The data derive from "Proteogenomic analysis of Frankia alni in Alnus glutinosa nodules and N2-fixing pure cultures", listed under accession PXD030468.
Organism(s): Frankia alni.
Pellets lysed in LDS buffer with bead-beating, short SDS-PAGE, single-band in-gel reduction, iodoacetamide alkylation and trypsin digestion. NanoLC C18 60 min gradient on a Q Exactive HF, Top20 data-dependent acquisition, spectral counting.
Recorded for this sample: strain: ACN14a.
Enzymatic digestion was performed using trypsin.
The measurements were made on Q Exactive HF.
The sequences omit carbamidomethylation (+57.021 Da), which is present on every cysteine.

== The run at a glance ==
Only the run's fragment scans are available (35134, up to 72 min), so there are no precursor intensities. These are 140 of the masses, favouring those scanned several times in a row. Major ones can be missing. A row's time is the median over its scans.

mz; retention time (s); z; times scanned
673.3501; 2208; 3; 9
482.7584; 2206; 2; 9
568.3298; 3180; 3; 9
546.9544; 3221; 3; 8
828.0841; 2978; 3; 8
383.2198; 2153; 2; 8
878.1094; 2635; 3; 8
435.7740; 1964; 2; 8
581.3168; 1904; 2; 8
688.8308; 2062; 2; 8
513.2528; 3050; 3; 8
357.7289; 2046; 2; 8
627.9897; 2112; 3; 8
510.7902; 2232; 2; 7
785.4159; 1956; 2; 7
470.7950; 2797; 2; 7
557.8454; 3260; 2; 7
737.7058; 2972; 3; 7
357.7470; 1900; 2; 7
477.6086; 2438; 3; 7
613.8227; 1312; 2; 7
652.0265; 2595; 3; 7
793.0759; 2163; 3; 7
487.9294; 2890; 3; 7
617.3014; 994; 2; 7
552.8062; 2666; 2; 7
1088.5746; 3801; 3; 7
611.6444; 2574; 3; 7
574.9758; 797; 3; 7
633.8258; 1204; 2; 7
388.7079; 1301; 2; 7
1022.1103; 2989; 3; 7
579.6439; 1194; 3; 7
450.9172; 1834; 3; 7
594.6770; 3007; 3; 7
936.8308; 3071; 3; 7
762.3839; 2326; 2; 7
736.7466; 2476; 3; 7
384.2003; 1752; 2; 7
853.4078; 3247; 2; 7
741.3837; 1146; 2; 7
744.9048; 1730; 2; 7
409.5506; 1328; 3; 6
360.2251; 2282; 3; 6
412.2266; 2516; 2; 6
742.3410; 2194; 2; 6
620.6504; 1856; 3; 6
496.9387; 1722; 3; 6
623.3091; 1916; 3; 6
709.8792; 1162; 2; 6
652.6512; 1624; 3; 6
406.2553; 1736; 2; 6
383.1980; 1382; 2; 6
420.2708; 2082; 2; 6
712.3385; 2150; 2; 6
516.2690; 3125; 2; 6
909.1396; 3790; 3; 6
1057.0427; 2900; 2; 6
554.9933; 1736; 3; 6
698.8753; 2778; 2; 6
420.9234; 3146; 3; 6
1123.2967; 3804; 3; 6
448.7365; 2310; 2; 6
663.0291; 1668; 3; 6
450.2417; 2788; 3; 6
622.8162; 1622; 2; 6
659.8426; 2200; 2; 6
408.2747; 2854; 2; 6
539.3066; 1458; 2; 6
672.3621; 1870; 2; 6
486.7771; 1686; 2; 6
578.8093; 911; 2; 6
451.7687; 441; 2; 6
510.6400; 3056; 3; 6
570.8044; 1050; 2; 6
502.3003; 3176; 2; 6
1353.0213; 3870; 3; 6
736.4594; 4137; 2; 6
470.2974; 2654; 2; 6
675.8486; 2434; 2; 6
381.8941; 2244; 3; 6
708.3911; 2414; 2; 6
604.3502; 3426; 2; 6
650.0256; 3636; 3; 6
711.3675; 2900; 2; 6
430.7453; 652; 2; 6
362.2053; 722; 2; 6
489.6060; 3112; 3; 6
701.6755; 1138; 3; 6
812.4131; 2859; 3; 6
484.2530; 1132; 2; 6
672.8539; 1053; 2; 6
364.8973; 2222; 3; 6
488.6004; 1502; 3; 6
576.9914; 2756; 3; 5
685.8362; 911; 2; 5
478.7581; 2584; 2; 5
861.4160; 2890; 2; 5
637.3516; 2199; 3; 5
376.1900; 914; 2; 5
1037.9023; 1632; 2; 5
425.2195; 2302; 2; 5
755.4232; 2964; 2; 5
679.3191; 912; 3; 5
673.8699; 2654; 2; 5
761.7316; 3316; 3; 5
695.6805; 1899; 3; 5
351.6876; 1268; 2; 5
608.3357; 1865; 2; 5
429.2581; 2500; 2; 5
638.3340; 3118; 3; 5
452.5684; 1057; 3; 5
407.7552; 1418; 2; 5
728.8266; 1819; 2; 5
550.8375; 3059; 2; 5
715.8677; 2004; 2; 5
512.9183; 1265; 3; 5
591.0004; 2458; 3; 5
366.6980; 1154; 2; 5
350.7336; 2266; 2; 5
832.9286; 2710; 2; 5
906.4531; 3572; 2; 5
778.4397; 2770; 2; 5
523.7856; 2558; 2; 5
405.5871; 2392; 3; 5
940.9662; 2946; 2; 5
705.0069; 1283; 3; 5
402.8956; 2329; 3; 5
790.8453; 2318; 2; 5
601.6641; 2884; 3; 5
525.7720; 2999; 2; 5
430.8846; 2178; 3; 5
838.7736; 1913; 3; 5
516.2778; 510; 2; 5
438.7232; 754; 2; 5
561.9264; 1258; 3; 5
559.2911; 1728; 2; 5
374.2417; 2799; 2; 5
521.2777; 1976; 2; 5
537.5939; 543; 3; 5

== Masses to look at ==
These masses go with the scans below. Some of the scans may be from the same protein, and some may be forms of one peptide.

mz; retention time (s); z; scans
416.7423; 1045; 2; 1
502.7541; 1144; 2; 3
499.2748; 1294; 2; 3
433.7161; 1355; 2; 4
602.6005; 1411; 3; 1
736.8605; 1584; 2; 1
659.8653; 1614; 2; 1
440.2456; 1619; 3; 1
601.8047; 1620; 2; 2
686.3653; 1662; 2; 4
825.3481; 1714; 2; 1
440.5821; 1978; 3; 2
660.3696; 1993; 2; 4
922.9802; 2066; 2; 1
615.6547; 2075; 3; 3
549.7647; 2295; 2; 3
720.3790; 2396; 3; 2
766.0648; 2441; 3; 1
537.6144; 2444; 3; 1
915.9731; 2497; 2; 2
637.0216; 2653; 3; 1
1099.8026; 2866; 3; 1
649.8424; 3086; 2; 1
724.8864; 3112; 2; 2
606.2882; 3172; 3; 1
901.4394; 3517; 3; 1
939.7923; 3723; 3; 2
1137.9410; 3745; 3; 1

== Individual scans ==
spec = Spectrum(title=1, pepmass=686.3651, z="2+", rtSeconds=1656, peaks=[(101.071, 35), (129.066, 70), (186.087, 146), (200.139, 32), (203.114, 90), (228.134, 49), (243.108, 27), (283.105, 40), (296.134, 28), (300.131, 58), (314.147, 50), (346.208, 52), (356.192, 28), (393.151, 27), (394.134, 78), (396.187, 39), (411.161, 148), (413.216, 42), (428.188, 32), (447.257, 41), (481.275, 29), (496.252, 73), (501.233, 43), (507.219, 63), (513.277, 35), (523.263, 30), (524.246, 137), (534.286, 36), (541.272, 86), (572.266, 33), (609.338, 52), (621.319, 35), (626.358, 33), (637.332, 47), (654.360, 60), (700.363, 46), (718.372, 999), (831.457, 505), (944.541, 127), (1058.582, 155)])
Identified fragments: nothing assigned
Hits: no peptide assigned

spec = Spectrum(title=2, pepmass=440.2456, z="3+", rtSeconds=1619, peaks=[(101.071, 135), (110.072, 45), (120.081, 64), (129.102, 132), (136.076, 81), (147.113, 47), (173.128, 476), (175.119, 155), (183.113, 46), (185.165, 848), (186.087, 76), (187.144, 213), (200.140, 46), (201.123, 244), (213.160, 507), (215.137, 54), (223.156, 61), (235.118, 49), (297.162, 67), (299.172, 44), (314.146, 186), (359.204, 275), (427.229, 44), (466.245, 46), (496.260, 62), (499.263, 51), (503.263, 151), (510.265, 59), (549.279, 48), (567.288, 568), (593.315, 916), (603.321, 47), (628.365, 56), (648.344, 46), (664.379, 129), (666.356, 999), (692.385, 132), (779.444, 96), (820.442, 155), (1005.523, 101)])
Identified fragments: 175.119 is y1, 359.204 is y3, 496.260 is y4, 593.315 is y5, 297.162 is y5 2+, 692.385 is y6, 820.442 is y7, 1005.523 is y9, 503.263 is y9 2+, 603.321 is y11 2+, 201.123 is b2, 466.245 is y8-NH3 2+, 183.113 is b2-H2O, 173.128 is a2, 299.172 is internal LGQ, 314.146 is internal GQQ, 427.229 is internal LGQQ, 101.071 is immonium Q, 110.072 is immonium H
Hits:
1. ISLGQQVPHPSR 99%

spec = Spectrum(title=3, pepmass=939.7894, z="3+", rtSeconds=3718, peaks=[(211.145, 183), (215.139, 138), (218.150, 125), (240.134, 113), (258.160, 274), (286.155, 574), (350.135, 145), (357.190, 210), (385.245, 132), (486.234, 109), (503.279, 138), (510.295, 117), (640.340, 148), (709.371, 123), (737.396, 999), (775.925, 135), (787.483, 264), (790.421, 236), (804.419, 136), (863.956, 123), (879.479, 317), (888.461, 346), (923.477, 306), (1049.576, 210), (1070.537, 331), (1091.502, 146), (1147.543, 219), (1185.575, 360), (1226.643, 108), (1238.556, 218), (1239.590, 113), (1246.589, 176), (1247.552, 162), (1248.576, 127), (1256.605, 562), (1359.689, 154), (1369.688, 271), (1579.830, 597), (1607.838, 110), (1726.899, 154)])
Identified fragments: 218.150 is y2, 503.279 is y5, 640.340 is y6, 737.396 is y7, 923.477 is y8, 1070.537 is y9, 1185.575 is y10, 1256.605 is y11, 1369.688 is y12, 1579.830 is y14, 790.421 is y14 2+, 1726.899 is y15, 863.956 is y15 2+, 286.155 is b2, 357.190 is b3, 486.234 is b4, 1238.556 is b10, 1239.590 is y11-NH3, 258.160 is a2, 211.145 is internal PL, 350.135 is internal GYE, 510.295 is internal PLLAD
Hits:
1. VWAEQQGYEFPLLADFWPHGEVAK 99%

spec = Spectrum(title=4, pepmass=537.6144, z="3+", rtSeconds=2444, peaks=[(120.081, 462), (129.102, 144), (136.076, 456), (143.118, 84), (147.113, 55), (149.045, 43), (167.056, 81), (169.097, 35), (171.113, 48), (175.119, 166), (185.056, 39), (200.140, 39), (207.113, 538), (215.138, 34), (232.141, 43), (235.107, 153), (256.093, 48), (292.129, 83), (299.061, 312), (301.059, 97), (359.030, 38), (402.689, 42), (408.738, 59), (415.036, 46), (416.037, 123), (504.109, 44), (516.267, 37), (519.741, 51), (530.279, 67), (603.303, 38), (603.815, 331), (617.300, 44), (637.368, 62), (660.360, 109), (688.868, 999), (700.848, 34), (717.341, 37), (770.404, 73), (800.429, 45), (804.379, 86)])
Identified fragments: 175.119 is y1, 408.738 is y7 2+, 530.279 is y9 2+, 603.815 is y10 2+, 660.360 is y11 2+, 688.868 is y12 2+, 770.404 is y13 2+, 235.107 is b2, 292.129 is b3, 617.300 is b11-NH3 2+, 207.113 is a2, 143.118 is internal GI-CO, 171.113 is internal GI, 120.081 is immonium F, 136.076 is immonium Y
Hits:
1. AYGIFNEERGISVR 99%

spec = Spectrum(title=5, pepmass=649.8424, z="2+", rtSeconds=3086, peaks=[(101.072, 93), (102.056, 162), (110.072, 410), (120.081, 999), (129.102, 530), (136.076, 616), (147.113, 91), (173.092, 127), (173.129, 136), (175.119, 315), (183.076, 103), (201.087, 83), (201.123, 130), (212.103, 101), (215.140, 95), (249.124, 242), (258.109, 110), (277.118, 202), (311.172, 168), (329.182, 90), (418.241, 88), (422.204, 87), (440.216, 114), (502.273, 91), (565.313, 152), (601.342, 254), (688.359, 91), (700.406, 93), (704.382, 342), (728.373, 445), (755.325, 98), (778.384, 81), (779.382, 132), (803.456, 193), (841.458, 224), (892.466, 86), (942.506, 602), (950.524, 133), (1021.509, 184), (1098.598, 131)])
Identified fragments: 175.119 is y1, 418.241 is y4, 565.313 is y5, 728.373 is y6, 841.458 is y7, 942.506 is y8, 1098.598 is y10, 201.087 is b2, 258.109 is b3, 183.076 is b2-H2O, 440.216 is b5-H2O, 102.056 is a1, 173.092 is a2, 173.129 is internal VT-CO, 201.123 is internal VT, 215.140 is internal TL, 329.182 is internal AGVT, 120.081 is immonium F, 136.076 is immonium Y
Hits:
1. EAGVTLYFSGVR 99%

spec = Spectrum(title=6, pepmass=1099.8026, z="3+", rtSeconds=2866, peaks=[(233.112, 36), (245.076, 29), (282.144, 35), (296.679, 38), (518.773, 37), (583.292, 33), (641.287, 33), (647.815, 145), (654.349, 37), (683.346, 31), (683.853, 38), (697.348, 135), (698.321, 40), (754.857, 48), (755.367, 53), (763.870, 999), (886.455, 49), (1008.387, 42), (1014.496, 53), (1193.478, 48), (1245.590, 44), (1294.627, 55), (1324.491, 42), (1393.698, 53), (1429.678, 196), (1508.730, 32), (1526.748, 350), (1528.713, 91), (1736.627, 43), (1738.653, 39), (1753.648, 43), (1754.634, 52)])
Identified fragments: nothing assigned
Hits: unidentified

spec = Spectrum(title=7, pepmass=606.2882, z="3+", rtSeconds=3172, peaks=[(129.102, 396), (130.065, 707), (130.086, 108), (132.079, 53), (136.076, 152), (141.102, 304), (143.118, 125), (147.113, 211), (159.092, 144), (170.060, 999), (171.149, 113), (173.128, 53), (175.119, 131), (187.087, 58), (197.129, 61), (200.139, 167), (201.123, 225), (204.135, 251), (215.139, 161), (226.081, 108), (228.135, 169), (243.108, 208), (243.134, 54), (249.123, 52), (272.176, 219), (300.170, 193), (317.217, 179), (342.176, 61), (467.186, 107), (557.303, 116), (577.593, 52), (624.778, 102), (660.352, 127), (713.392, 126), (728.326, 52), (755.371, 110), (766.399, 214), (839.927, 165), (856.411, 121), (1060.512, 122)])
Identified fragments: nothing assigned
Hits: unassigned

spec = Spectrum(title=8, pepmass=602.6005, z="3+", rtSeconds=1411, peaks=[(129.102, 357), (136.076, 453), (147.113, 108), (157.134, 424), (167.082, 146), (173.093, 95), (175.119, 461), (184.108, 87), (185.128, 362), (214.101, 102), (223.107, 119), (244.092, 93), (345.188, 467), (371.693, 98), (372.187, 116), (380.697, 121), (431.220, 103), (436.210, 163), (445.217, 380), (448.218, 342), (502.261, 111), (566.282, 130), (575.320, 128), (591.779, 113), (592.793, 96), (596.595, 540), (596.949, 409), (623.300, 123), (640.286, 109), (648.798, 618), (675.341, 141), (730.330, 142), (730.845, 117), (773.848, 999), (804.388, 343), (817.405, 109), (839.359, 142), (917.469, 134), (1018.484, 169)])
Identified fragments: 175.119 is y1, 345.188 is y6 2+, 804.388 is y7, 591.779 is y10 2+, 648.798 is y11 2+, 730.330 is y12 2+, 773.848 is y13 2+, 839.359 is y14 2+, 640.286 is y11-NH3 2+, 596.595 is precursor-H2O 3+, 136.076 is immonium Y
Hits:
1. QMSYNNYTDTDAARR 99%

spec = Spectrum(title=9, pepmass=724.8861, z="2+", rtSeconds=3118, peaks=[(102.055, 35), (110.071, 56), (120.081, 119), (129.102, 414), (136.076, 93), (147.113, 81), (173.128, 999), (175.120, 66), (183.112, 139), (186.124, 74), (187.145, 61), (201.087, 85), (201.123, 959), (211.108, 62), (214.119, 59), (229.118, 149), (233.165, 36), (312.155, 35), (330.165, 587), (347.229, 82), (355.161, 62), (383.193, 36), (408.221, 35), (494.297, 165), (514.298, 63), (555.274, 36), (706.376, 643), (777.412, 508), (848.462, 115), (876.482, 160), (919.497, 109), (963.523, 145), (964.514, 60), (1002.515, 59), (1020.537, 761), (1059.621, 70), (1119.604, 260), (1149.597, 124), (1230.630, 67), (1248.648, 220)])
Identified fragments: 147.113 is y1, 347.229 is y3, 494.297 is y4, 706.376 is y6, 777.412 is y7, 876.482 is y8, 963.523 is y9, 1020.537 is y10, 1119.604 is y11, 1248.648 is y12, 201.123 is b2, 330.165 is b3, 129.102 is y1-H2O, 1230.630 is y12-H2O, 183.112 is b2-H2O, 312.155 is b3-H2O, 555.274 is b6-H2O, 173.128 is a2, 211.108 is internal VE-H2O, 229.118 is internal VE, 383.193 is internal VAPD, 102.055 is immonium E, 120.081 is immonium F
Hits:
1. TVEVGSVAPDFSLK 99%

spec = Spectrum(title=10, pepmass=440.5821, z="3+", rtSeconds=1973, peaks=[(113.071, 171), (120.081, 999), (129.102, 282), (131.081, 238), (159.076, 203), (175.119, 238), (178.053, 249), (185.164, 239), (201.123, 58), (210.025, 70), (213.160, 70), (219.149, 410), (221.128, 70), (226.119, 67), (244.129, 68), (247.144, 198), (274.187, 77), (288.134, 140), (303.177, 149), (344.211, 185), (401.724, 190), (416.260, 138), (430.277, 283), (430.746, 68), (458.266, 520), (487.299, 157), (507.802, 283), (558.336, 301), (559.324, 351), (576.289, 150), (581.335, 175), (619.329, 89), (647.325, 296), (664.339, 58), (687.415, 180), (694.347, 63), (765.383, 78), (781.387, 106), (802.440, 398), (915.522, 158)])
Identified fragments: 175.119 is y1, 274.187 is y2, 430.277 is y4, 559.324 is y5, 687.415 is y6, 344.211 is y6 2+, 802.440 is y7, 401.724 is y7 2+, 915.522 is y8, 458.266 is y8 2+, 507.802 is y9 2+, 581.335 is y10 2+, 159.076 is b2, 288.134 is b3-H2O, 131.081 is a2, 185.164 is internal VI-CO, 213.160 is internal VI, 219.149 is internal FV-CO, 244.129 is internal DK, 247.144 is internal FV, 120.081 is immonium F
Hits:
1. GTFVIDKEGVVR 99%

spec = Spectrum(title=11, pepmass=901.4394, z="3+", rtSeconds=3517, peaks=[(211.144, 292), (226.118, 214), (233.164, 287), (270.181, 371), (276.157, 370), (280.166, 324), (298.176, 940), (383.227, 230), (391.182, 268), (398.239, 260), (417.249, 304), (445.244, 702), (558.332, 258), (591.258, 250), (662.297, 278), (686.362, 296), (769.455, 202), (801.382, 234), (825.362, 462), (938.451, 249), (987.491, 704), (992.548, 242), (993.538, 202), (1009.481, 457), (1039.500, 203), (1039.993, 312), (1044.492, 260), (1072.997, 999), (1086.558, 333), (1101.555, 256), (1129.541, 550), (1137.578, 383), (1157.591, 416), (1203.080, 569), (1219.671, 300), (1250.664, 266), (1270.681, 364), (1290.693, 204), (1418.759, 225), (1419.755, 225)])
Identified fragments: 686.362 is y6, 801.382 is y7, 987.491 is y9, 1086.558 is y10, 1157.591 is y11, 1270.681 is y12
Hits:
1. DDLGSFQNDNVQVLAVSVDSPFAHK 90%

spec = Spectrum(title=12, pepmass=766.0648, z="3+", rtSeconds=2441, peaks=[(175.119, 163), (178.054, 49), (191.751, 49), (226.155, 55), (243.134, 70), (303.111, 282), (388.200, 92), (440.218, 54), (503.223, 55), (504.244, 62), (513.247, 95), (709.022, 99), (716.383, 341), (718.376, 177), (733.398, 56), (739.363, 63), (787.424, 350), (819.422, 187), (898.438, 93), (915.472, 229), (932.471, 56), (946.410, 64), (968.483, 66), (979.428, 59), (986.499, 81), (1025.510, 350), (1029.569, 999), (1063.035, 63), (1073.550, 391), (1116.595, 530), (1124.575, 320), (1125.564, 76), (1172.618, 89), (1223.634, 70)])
Identified fragments: 175.119 is y1, 716.383 is y6, 787.424 is y7, 915.472 is y8, 986.499 is y9, 1073.550 is y10, 1172.618 is y11, 739.363 is b6, 968.483 is b9, 1025.510 is b10, 513.247 is b10 2+, 1124.575 is b11, 1223.634 is b12, 819.422 is b17 2+, 898.438 is y8-NH3, 440.218 is b8-H2O 2+, 504.244 is b10-H2O 2+
Hits:
1. ERPEVQSAAGVVSAQAGTVFHR 99%

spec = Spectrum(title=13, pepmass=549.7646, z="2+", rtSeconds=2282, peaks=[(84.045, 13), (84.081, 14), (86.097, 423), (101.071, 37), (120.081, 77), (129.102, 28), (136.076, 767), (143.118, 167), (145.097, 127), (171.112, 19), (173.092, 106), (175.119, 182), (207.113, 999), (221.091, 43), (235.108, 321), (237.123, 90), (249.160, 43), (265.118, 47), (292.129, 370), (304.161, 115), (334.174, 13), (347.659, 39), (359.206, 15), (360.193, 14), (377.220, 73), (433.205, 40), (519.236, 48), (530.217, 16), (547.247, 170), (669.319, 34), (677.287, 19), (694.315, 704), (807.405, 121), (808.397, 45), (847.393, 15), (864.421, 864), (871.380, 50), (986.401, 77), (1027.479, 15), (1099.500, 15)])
Against scan 4, this peptide measures about 512.31 Da lighter. The peaks in common include scan 4's b2, b3 and y1. Moved by the same mass, divided by the ion's charge: scan 4's y10 2+ to 347.659 (y5 2+ here).
Identified fragments: 175.119 is y1, 304.161 is y2, 433.205 is y3, 547.247 is y4, 694.315 is y5, 347.659 is y5 2+, 807.405 is y6, 864.421 is y7, 1027.479 is y8, 235.108 is b2, 292.129 is b3, 530.217 is y4-NH3, 677.287 is y5-NH3, 847.393 is y7-NH3, 207.113 is a2, 143.118 is internal GI-CO, 171.112 is internal GI, 221.091 is internal YG, 334.174 is internal YGI, 84.045 is immonium E-H2O, 86.097 is immonium L/I, 120.081 is immonium F, 136.076 is immonium Y
Hits:
1. AYGIFNEER 99%

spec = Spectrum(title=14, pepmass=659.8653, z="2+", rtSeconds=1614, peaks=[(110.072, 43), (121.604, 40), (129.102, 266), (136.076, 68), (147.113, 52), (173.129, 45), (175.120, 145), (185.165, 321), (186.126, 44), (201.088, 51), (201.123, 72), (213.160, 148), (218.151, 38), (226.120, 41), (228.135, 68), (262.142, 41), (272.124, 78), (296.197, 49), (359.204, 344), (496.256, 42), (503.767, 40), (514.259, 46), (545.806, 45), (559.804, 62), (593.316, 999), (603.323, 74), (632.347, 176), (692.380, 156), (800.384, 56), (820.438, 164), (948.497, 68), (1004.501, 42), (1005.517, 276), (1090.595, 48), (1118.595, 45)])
The same neutral mass as scan 2, in a different charge state and at about the same time. The peaks in common include scan 2's y1, y3, y4, y5, y6, y7, y9 and y11 2+.
Identified fragments: 175.120 is y1, 359.204 is y3, 496.256 is y4, 593.316 is y5, 692.380 is y6, 820.438 is y7, 948.497 is y8, 1005.517 is y9, 1118.595 is y10, 559.804 is y10 2+, 603.323 is y11 2+, 201.123 is b2, 296.197 is b3-H2O, 173.129 is a2, 228.135 is internal QV, 110.072 is immonium H
Hits:
1. ISLGQQVPHPSR 99%

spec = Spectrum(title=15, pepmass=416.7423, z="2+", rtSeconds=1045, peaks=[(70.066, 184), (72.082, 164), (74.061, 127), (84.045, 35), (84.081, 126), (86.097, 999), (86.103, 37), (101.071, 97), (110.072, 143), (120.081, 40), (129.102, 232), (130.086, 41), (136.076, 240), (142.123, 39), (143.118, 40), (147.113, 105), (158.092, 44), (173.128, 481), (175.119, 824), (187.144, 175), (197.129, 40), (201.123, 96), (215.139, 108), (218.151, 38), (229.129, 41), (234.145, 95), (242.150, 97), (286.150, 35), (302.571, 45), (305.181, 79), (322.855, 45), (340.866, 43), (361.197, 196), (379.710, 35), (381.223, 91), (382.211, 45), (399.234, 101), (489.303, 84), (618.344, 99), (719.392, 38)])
Identified fragments: 147.113 is y1, 234.145 is y2, 305.181 is y3, 489.303 is y5, 618.344 is y6, 719.392 is y7, 215.139 is b2, 129.102 is y1-H2O, 130.086 is y1-NH3, 201.123 is y4-NH3 2+, 197.129 is b2-H2O, 187.144 is a2, 74.061 is immonium T, 84.045 is immonium E-H2O, 84.081 is immonium K-NH3, 86.097 is immonium L/I
Hits:
1. LTEAIASK 99%

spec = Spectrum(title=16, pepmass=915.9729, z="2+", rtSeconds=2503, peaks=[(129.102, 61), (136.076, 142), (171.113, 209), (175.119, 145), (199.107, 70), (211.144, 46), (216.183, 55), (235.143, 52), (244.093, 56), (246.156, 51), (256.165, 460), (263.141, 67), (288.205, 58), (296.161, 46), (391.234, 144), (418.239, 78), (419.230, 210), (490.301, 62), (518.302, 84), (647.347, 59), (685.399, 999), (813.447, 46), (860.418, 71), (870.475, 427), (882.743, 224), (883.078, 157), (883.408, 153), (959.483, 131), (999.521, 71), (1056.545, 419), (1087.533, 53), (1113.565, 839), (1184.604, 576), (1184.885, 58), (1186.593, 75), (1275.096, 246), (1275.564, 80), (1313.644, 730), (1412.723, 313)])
Identified fragments: 175.119 is y1, 246.156 is y2, 418.239 is y4, 685.399 is y7, 813.447 is y8, 870.475 is y9, 999.521 is y10, 1056.545 is y11, 1113.565 is y12, 1184.604 is y13, 1313.644 is y14, 1412.723 is y15, 256.165 is b3, 419.230 is b4, 518.302 is b5, 647.347 is b6, 391.234 is a4, 490.301 is a5, 171.113 is internal GL, 235.143 is internal YV-CO, 244.093 is internal GGE, 263.141 is internal YV, 136.076 is immonium Y
Hits:
1. AALYVEAGGEGQPGLATAR 99%

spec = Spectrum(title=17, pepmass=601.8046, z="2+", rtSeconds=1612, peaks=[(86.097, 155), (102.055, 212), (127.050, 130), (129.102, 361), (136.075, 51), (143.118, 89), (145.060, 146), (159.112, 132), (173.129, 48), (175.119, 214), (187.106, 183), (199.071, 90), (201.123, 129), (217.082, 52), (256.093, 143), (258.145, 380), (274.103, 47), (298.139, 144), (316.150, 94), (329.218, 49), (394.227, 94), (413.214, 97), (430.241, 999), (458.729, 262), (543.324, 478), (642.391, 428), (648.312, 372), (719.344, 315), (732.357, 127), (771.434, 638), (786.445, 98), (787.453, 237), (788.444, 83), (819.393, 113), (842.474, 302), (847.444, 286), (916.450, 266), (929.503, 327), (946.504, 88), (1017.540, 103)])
Identified fragments: 175.119 is y1, 430.241 is y4, 543.324 is y5, 642.391 is y6, 771.434 is y7, 842.474 is y8, 929.503 is y9, 145.060 is b2, 274.103 is b3, 413.214 is y4-NH3, 127.050 is b2-H2O, 256.093 is b3-H2O, 199.071 is internal SE-H2O, 217.082 is internal SE, 86.097 is immonium L/I, 102.055 is immonium E
Hits:
1. GSESAEVIPTGR 99%
Probable co-eluting peptide: SVAVKAPGFGDR (2+), giving 187.106 is b2, 258.145 is b3, 648.312 is y6, 719.344 is y7, 847.444 is y8, 946.504 is y9, 1017.540 is y10

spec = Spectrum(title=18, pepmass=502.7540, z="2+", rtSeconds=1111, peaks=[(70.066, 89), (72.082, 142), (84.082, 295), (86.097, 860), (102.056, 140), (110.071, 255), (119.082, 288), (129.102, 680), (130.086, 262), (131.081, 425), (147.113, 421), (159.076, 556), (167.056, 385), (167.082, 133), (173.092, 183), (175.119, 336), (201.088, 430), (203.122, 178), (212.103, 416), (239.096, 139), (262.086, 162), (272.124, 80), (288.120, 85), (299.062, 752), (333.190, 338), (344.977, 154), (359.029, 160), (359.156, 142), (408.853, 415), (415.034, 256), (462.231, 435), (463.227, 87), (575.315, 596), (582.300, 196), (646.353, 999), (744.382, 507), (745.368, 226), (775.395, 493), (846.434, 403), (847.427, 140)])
Identified fragments: 175.119 is y1, 333.190 is y3, 462.231 is y4, 575.315 is y5, 646.353 is y6, 775.395 is y7, 846.434 is y8, 159.076 is b2, 359.156 is b4, 212.103 is b3-H2O, 131.081 is a2, 173.092 is internal AE-CO, 201.088 is internal AE, 272.124 is internal AEA, 288.120 is internal SAE, 86.097 is immonium L/I, 102.056 is immonium E
Hits:
1. ASAEALESAR 99%

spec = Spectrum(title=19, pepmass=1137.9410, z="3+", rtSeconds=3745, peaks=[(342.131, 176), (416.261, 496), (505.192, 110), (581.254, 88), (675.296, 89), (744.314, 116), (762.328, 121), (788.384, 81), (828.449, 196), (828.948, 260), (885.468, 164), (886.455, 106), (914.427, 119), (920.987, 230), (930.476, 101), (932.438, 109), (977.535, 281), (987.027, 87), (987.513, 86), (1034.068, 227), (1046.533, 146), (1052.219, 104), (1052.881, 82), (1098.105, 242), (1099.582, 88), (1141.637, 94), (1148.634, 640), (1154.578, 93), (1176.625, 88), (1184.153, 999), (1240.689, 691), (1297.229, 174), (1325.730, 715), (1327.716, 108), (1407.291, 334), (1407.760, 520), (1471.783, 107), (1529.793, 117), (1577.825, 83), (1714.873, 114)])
Identified fragments: 416.261 is y4, 828.449 is y15 2+, 885.468 is y16 2+, 920.987 is y17 2+, 977.535 is y18 2+, 1034.068 is y19 2+, 1098.105 is y20 2+, 1148.634 is y21 2+, 1184.153 is y22 2+, 1240.689 is y23 2+, 1297.229 is y24 2+, 1325.730 is y25 2+, 1407.291 is y26 2+, 1471.783 is y27 2+, 1577.825 is y29 2+, 1052.219 is y29 3+, 762.328 is b7, 932.438 is b9, 581.254 is b6-H2O, 744.314 is b7-H2O, 914.427 is b9-H2O, 342.131 is internal PDE, 505.192 is internal PDEY, 675.296 is internal PDEYGL, 828.948 is y15 2+ isotope
Hits:
1. LGSPDEYGLLATQIIANPMLNGETIRLDGAIR 90%

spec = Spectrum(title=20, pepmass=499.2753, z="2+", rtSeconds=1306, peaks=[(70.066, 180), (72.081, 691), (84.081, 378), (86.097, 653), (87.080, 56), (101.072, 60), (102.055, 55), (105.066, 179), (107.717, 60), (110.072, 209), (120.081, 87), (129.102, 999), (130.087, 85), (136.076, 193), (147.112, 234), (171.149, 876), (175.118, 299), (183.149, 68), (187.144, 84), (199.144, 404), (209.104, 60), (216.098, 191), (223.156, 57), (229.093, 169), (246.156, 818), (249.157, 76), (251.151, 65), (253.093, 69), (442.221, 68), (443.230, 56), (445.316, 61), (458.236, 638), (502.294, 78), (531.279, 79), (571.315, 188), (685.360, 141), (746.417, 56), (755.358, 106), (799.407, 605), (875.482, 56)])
Identified fragments: 175.118 is y1, 246.156 is y2, 458.236 is y4, 571.315 is y5, 685.360 is y6, 799.407 is y7, 199.144 is b2, 171.149 is a2, 229.093 is internal NN, 70.066 is immonium P, 72.081 is immonium V, 86.097 is immonium L/I
Hits:
1. VVNNIPDAR 99%

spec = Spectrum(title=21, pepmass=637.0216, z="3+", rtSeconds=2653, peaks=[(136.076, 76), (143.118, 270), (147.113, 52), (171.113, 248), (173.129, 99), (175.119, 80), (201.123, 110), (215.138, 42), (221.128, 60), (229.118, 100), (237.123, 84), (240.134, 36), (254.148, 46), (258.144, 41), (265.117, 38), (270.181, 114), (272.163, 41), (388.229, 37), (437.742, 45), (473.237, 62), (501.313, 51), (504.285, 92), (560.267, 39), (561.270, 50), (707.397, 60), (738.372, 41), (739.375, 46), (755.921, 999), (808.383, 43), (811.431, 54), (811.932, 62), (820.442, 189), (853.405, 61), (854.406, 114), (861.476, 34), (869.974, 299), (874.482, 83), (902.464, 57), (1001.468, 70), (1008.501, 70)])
Identified fragments: 175.119 is y1, 388.229 is y4, 501.313 is y5, 707.397 is y14 2+, 755.921 is y15 2+, 820.442 is y16 2+, 869.974 is y17 2+, 171.113 is b2, 270.181 is b3, 811.431 is y16-H2O 2+, 811.932 is y16-NH3 2+, 143.118 is a2, 201.123 is internal VE-CO, 229.118 is internal VE
Hits:
1. AVVEPGGSVRDELVIAAAR 90%

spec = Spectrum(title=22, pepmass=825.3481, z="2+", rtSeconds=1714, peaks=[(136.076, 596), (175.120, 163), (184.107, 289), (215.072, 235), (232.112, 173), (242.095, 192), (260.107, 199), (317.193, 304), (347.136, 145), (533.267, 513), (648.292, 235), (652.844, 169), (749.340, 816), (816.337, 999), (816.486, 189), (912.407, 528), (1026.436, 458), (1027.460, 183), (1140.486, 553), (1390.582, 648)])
Identified fragments: 175.120 is y1, 317.193 is y3, 533.267 is y5, 648.292 is y6, 749.340 is y7, 912.407 is y8, 1026.436 is y9, 1140.486 is y10, 1390.582 is y12, 260.107 is b2, 347.136 is b3, 242.095 is b2-H2O, 232.112 is a2, 816.337 is precursor-H2O 2+, 136.076 is immonium Y
Hits:
1. QMSYNNYTDTDAAR 99%

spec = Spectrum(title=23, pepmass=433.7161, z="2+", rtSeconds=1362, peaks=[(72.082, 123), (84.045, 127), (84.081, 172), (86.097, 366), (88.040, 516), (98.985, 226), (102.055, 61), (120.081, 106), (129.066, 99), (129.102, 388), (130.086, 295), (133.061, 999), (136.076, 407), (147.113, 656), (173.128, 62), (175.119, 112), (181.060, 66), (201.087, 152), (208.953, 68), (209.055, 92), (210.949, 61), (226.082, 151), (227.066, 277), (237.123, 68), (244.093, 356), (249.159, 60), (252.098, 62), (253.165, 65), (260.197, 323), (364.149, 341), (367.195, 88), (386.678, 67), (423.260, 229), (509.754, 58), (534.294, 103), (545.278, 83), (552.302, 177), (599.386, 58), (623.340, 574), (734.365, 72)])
Identified fragments: 147.113 is y1, 260.197 is y2, 423.260 is y3, 552.302 is y4, 623.340 is y5, 244.093 is b2, 129.102 is y1-H2O, 130.086 is y1-NH3, 534.294 is y4-H2O, 734.365 is y6-NH3, 367.195 is y6-H2O 2+, 226.082 is b2-H2O, 227.066 is b2-NH3, 88.040 is a1, 201.087 is internal AE, 364.149 is internal AEY, 84.045 is immonium E-H2O, 84.081 is immonium K-NH3, 86.097 is immonium L/I, 102.055 is immonium E, 136.076 is immonium Y
Hits:
1. DQAEYLK 98%

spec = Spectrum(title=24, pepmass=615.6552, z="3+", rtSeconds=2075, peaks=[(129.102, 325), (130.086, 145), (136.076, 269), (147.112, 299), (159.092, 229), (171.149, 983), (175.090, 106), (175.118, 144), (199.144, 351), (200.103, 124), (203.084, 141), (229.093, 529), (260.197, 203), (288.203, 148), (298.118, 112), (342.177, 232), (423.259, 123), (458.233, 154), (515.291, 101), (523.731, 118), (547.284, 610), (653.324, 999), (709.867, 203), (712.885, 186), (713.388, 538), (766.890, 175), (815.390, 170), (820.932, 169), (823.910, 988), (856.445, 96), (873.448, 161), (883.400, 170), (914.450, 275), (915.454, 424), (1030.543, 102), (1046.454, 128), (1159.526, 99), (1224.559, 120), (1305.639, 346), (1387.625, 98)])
Against scan 23, this peptide measures about 978.53 Da heavier. The peaks in common include scan 23's y1, y2 and y3.
Identified fragments: 147.112 is y1, 260.197 is y2, 423.259 is y3, 547.284 is y9 2+, 1305.639 is y11, 653.324 is y11 2+, 709.867 is y12 2+, 766.890 is y13 2+, 823.910 is y14 2+, 873.448 is y15 2+, 199.144 is b2, 129.102 is y1-H2O, 130.086 is y1-NH3, 815.390 is y14-NH3 2+, 171.149 is a2, 200.103 is internal QA, 229.093 is internal NN, 342.177 is internal NNI, 136.076 is immonium Y
Hits:
1. VVNNIPDARDQAEYLK 99%

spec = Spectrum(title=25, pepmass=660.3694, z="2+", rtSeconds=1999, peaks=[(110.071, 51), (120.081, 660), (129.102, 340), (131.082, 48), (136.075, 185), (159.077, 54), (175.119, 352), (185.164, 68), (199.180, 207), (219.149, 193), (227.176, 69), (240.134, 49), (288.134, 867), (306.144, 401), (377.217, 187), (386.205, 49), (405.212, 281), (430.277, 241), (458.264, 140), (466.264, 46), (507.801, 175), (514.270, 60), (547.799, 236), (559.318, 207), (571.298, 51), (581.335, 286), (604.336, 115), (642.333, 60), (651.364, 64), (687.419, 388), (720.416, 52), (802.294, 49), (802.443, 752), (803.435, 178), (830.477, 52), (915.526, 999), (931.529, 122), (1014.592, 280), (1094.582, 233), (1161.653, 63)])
The same neutral mass as scan 10, in a different charge state and at about the same time. The peaks in common include that scan's y4, y5, y6, y7, y8, y8 2+, y9 2+ and y10 2+.
Identified fragments: 175.119 is y1, 430.277 is y4, 559.318 is y5, 687.419 is y6, 802.443 is y7, 915.526 is y8, 458.264 is y8 2+, 1014.592 is y9, 507.801 is y9 2+, 1161.653 is y10, 581.335 is y10 2+, 159.077 is b2, 306.144 is b3, 405.212 is b4, 288.134 is b3-H2O, 131.082 is a2, 377.217 is a4, 651.364 is precursor-H2O 2+, 120.081 is immonium F
Hits:
1. GTFVIDKEGVVR 99%

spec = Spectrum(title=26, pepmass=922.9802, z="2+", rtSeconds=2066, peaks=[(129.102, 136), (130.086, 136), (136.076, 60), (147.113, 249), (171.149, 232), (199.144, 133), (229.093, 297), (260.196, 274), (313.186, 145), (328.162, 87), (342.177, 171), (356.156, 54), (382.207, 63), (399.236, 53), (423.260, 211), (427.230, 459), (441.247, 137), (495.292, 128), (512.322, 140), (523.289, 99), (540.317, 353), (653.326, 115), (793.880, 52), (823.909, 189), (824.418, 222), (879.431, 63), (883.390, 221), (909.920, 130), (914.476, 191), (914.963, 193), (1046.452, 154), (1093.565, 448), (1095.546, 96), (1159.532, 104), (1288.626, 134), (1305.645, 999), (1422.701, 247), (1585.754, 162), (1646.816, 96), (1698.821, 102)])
The same neutral mass as scan 24, at another charge and at about the same time. Recurring here: that scan's b2, y1, y2, y3, y11, y11 2+ and y14 2+.
Identified fragments: 147.113 is y1, 260.196 is y2, 423.260 is y3, 1093.565 is y9, 1305.645 is y11, 653.326 is y11 2+, 1646.816 is y14, 823.909 is y14 2+, 199.144 is b2, 313.186 is b3, 427.230 is b4, 540.317 is b5, 1422.701 is b13, 1585.754 is b14, 129.102 is y1-H2O, 130.086 is y1-NH3, 1288.626 is y11-NH3, 523.289 is b5-NH3, 171.149 is a2, 399.236 is a4, 512.322 is a5, 229.093 is internal NN, 328.162 is internal VNN, 342.177 is internal NNI, 441.247 is internal VNNI, 136.076 is immonium Y, 824.418 is y14 2+ isotope
Hits:
1. VVNNIPDARDQAEYLK 99%

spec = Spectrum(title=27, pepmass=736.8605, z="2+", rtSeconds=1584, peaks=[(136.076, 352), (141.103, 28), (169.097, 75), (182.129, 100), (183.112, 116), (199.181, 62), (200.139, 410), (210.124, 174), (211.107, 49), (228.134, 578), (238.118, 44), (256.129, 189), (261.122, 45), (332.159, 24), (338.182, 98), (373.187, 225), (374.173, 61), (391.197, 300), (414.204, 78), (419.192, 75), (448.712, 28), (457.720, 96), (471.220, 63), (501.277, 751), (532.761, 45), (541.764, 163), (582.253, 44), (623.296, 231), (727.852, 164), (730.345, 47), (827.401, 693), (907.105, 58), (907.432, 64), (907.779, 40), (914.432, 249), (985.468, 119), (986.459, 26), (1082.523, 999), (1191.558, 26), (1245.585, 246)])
Identified fragments: 501.277 is y5, 730.345 is y8, 827.401 is y9, 414.204 is y9 2+, 914.432 is y10, 457.720 is y10 2+, 985.468 is y11, 1082.523 is y12, 541.764 is y12 2+, 1245.585 is y13, 623.296 is y13 2+, 228.134 is b2, 391.197 is b3, 448.712 is y10-H2O 2+, 532.761 is y12-H2O 2+, 210.124 is b2-H2O, 211.107 is b2-NH3, 373.187 is b3-H2O, 374.173 is b3-NH3, 471.220 is b4-NH3, 200.139 is a2, 727.852 is precursor-H2O 2+, 141.103 is internal PA-CO, 169.097 is internal PA, 238.118 is internal PAS-H2O, 256.129 is internal PAS, 261.122 is internal YP, 332.159 is internal YPA, 419.192 is internal YPAS, 136.076 is immonium Y
Hits:
1. QVYPASPGGDPTAGR 99%

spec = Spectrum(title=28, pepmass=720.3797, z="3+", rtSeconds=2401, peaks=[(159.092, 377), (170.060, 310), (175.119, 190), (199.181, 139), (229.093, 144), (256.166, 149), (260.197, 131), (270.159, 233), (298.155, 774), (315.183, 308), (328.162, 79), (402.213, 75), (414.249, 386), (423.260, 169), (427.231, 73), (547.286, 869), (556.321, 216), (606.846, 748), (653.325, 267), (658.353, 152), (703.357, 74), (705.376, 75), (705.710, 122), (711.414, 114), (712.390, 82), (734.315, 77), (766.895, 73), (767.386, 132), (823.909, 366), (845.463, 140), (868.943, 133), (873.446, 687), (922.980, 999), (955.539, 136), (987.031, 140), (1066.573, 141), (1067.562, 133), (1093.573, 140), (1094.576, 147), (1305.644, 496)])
Compared with scan 26, the neutral mass is about 314.17 Da heavier. Shared peaks include scan 26's y2, y3, y9, y11, y11 2+ and y14 2+.
Identified fragments: 260.197 is y2, 423.260 is y3, 1093.573 is y9, 547.286 is y9 2+, 1305.644 is y11, 653.325 is y11 2+, 766.895 is y13 2+, 823.909 is y14 2+, 873.446 is y15 2+, 922.980 is y16 2+, 987.031 is y17 2+, 658.353 is y17 3+, 315.183 is b2, 414.249 is b3, 1066.573 is b9, 868.943 is b15 2+, 298.155 is b2-NH3, 229.093 is internal NN, 328.162 is internal VNN, 427.231 is internal VVNN, 159.092 is immonium W, 1094.576 is y9 isotope
Hits:
1. WKVVNNIPDARDQAEYLK 99%

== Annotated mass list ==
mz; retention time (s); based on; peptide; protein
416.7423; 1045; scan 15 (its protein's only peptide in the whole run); LTEAIASK; Uncharacterized protein (Q0RCB1) (rests on one peptide)
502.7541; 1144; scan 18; ASAEALESAR; rbfA
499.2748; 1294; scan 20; VVNNIPDAR; bcp
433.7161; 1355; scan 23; DQAEYLK; bcp
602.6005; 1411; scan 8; QMSYNNYTDTDAARR; purH
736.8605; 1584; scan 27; QVYPASPGGDPTAGR; rbfA
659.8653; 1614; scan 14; ISLGQQVPHPSR; Oxidoreductase (Q0RGG7)
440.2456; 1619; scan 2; ISLGQQVPHPSR; Oxidoreductase (Q0RGG7)
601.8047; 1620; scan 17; GSESAEVIPTGR; purH
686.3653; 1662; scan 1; not assigned; -
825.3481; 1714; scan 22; QMSYNNYTDTDAAR; purH
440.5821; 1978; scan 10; GTFVIDKEGVVR; bcp
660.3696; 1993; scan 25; GTFVIDKEGVVR; bcp
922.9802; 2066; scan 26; VVNNIPDARDQAEYLK; bcp
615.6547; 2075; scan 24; VVNNIPDARDQAEYLK; bcp
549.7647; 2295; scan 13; AYGIFNEER; bcp
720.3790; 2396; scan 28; WKVVNNIPDARDQAEYLK; bcp
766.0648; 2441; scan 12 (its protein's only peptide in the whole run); ERPEVQSAAGVVSAQAGTVFHR; Uncharacterized protein (Q0RF54) (rests on one peptide)
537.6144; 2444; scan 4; AYGIFNEERGISVR; bcp
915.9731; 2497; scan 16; AALYVEAGGEGQPGLATAR; purH
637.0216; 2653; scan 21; AVVEPGGSVRDELVIAAAR; purH
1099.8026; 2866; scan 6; not assigned; -
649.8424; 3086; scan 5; EAGVTLYFSGVR; purH
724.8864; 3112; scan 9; TVEVGSVAPDFSLK; bcp
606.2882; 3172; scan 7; not assigned; -
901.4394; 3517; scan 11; DDLGSFQNDNVQVLAVSVDSPFAHK; bcp
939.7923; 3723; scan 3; VWAEQQGYEFPLLADFWPHGEVAK; bcp
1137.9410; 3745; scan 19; LGSPDEYGLLATQIIANPMLNGETIRLDGAIR; Oxidoreductase (Q0RGG7)

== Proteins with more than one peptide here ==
- Scans 2, 14 and 19: 2 peptides of Oxidoreductase (FRAAL4779, Q0RGG7). These scans cover residues 206-249 of its 253 residues.
- Scans 3, 4, 9, 10, 11, 13, 20, 23, 24, 25, 26 and 28: 10 peptides of Alkyl hydroperoxide reductase E (bcp, Q0RFQ6). These scans cover residues 2-15 and 55-147 of its 152 residues.
- Scans 5, 8, 16, 17, 21 and 22: 6 peptides of Bifunctional purine biosynthesis protein PurH (purH, Q0RRJ4). These scans cover residues 17-28, 256-274, 280-294 and 514-544 of its 548 residues.
- Scans 18 and 27: 2 peptides of Ribosome-binding factor A (rbfA, Q0RDS6). These scans cover residues 63-72 and 189-203 of its 203 residues.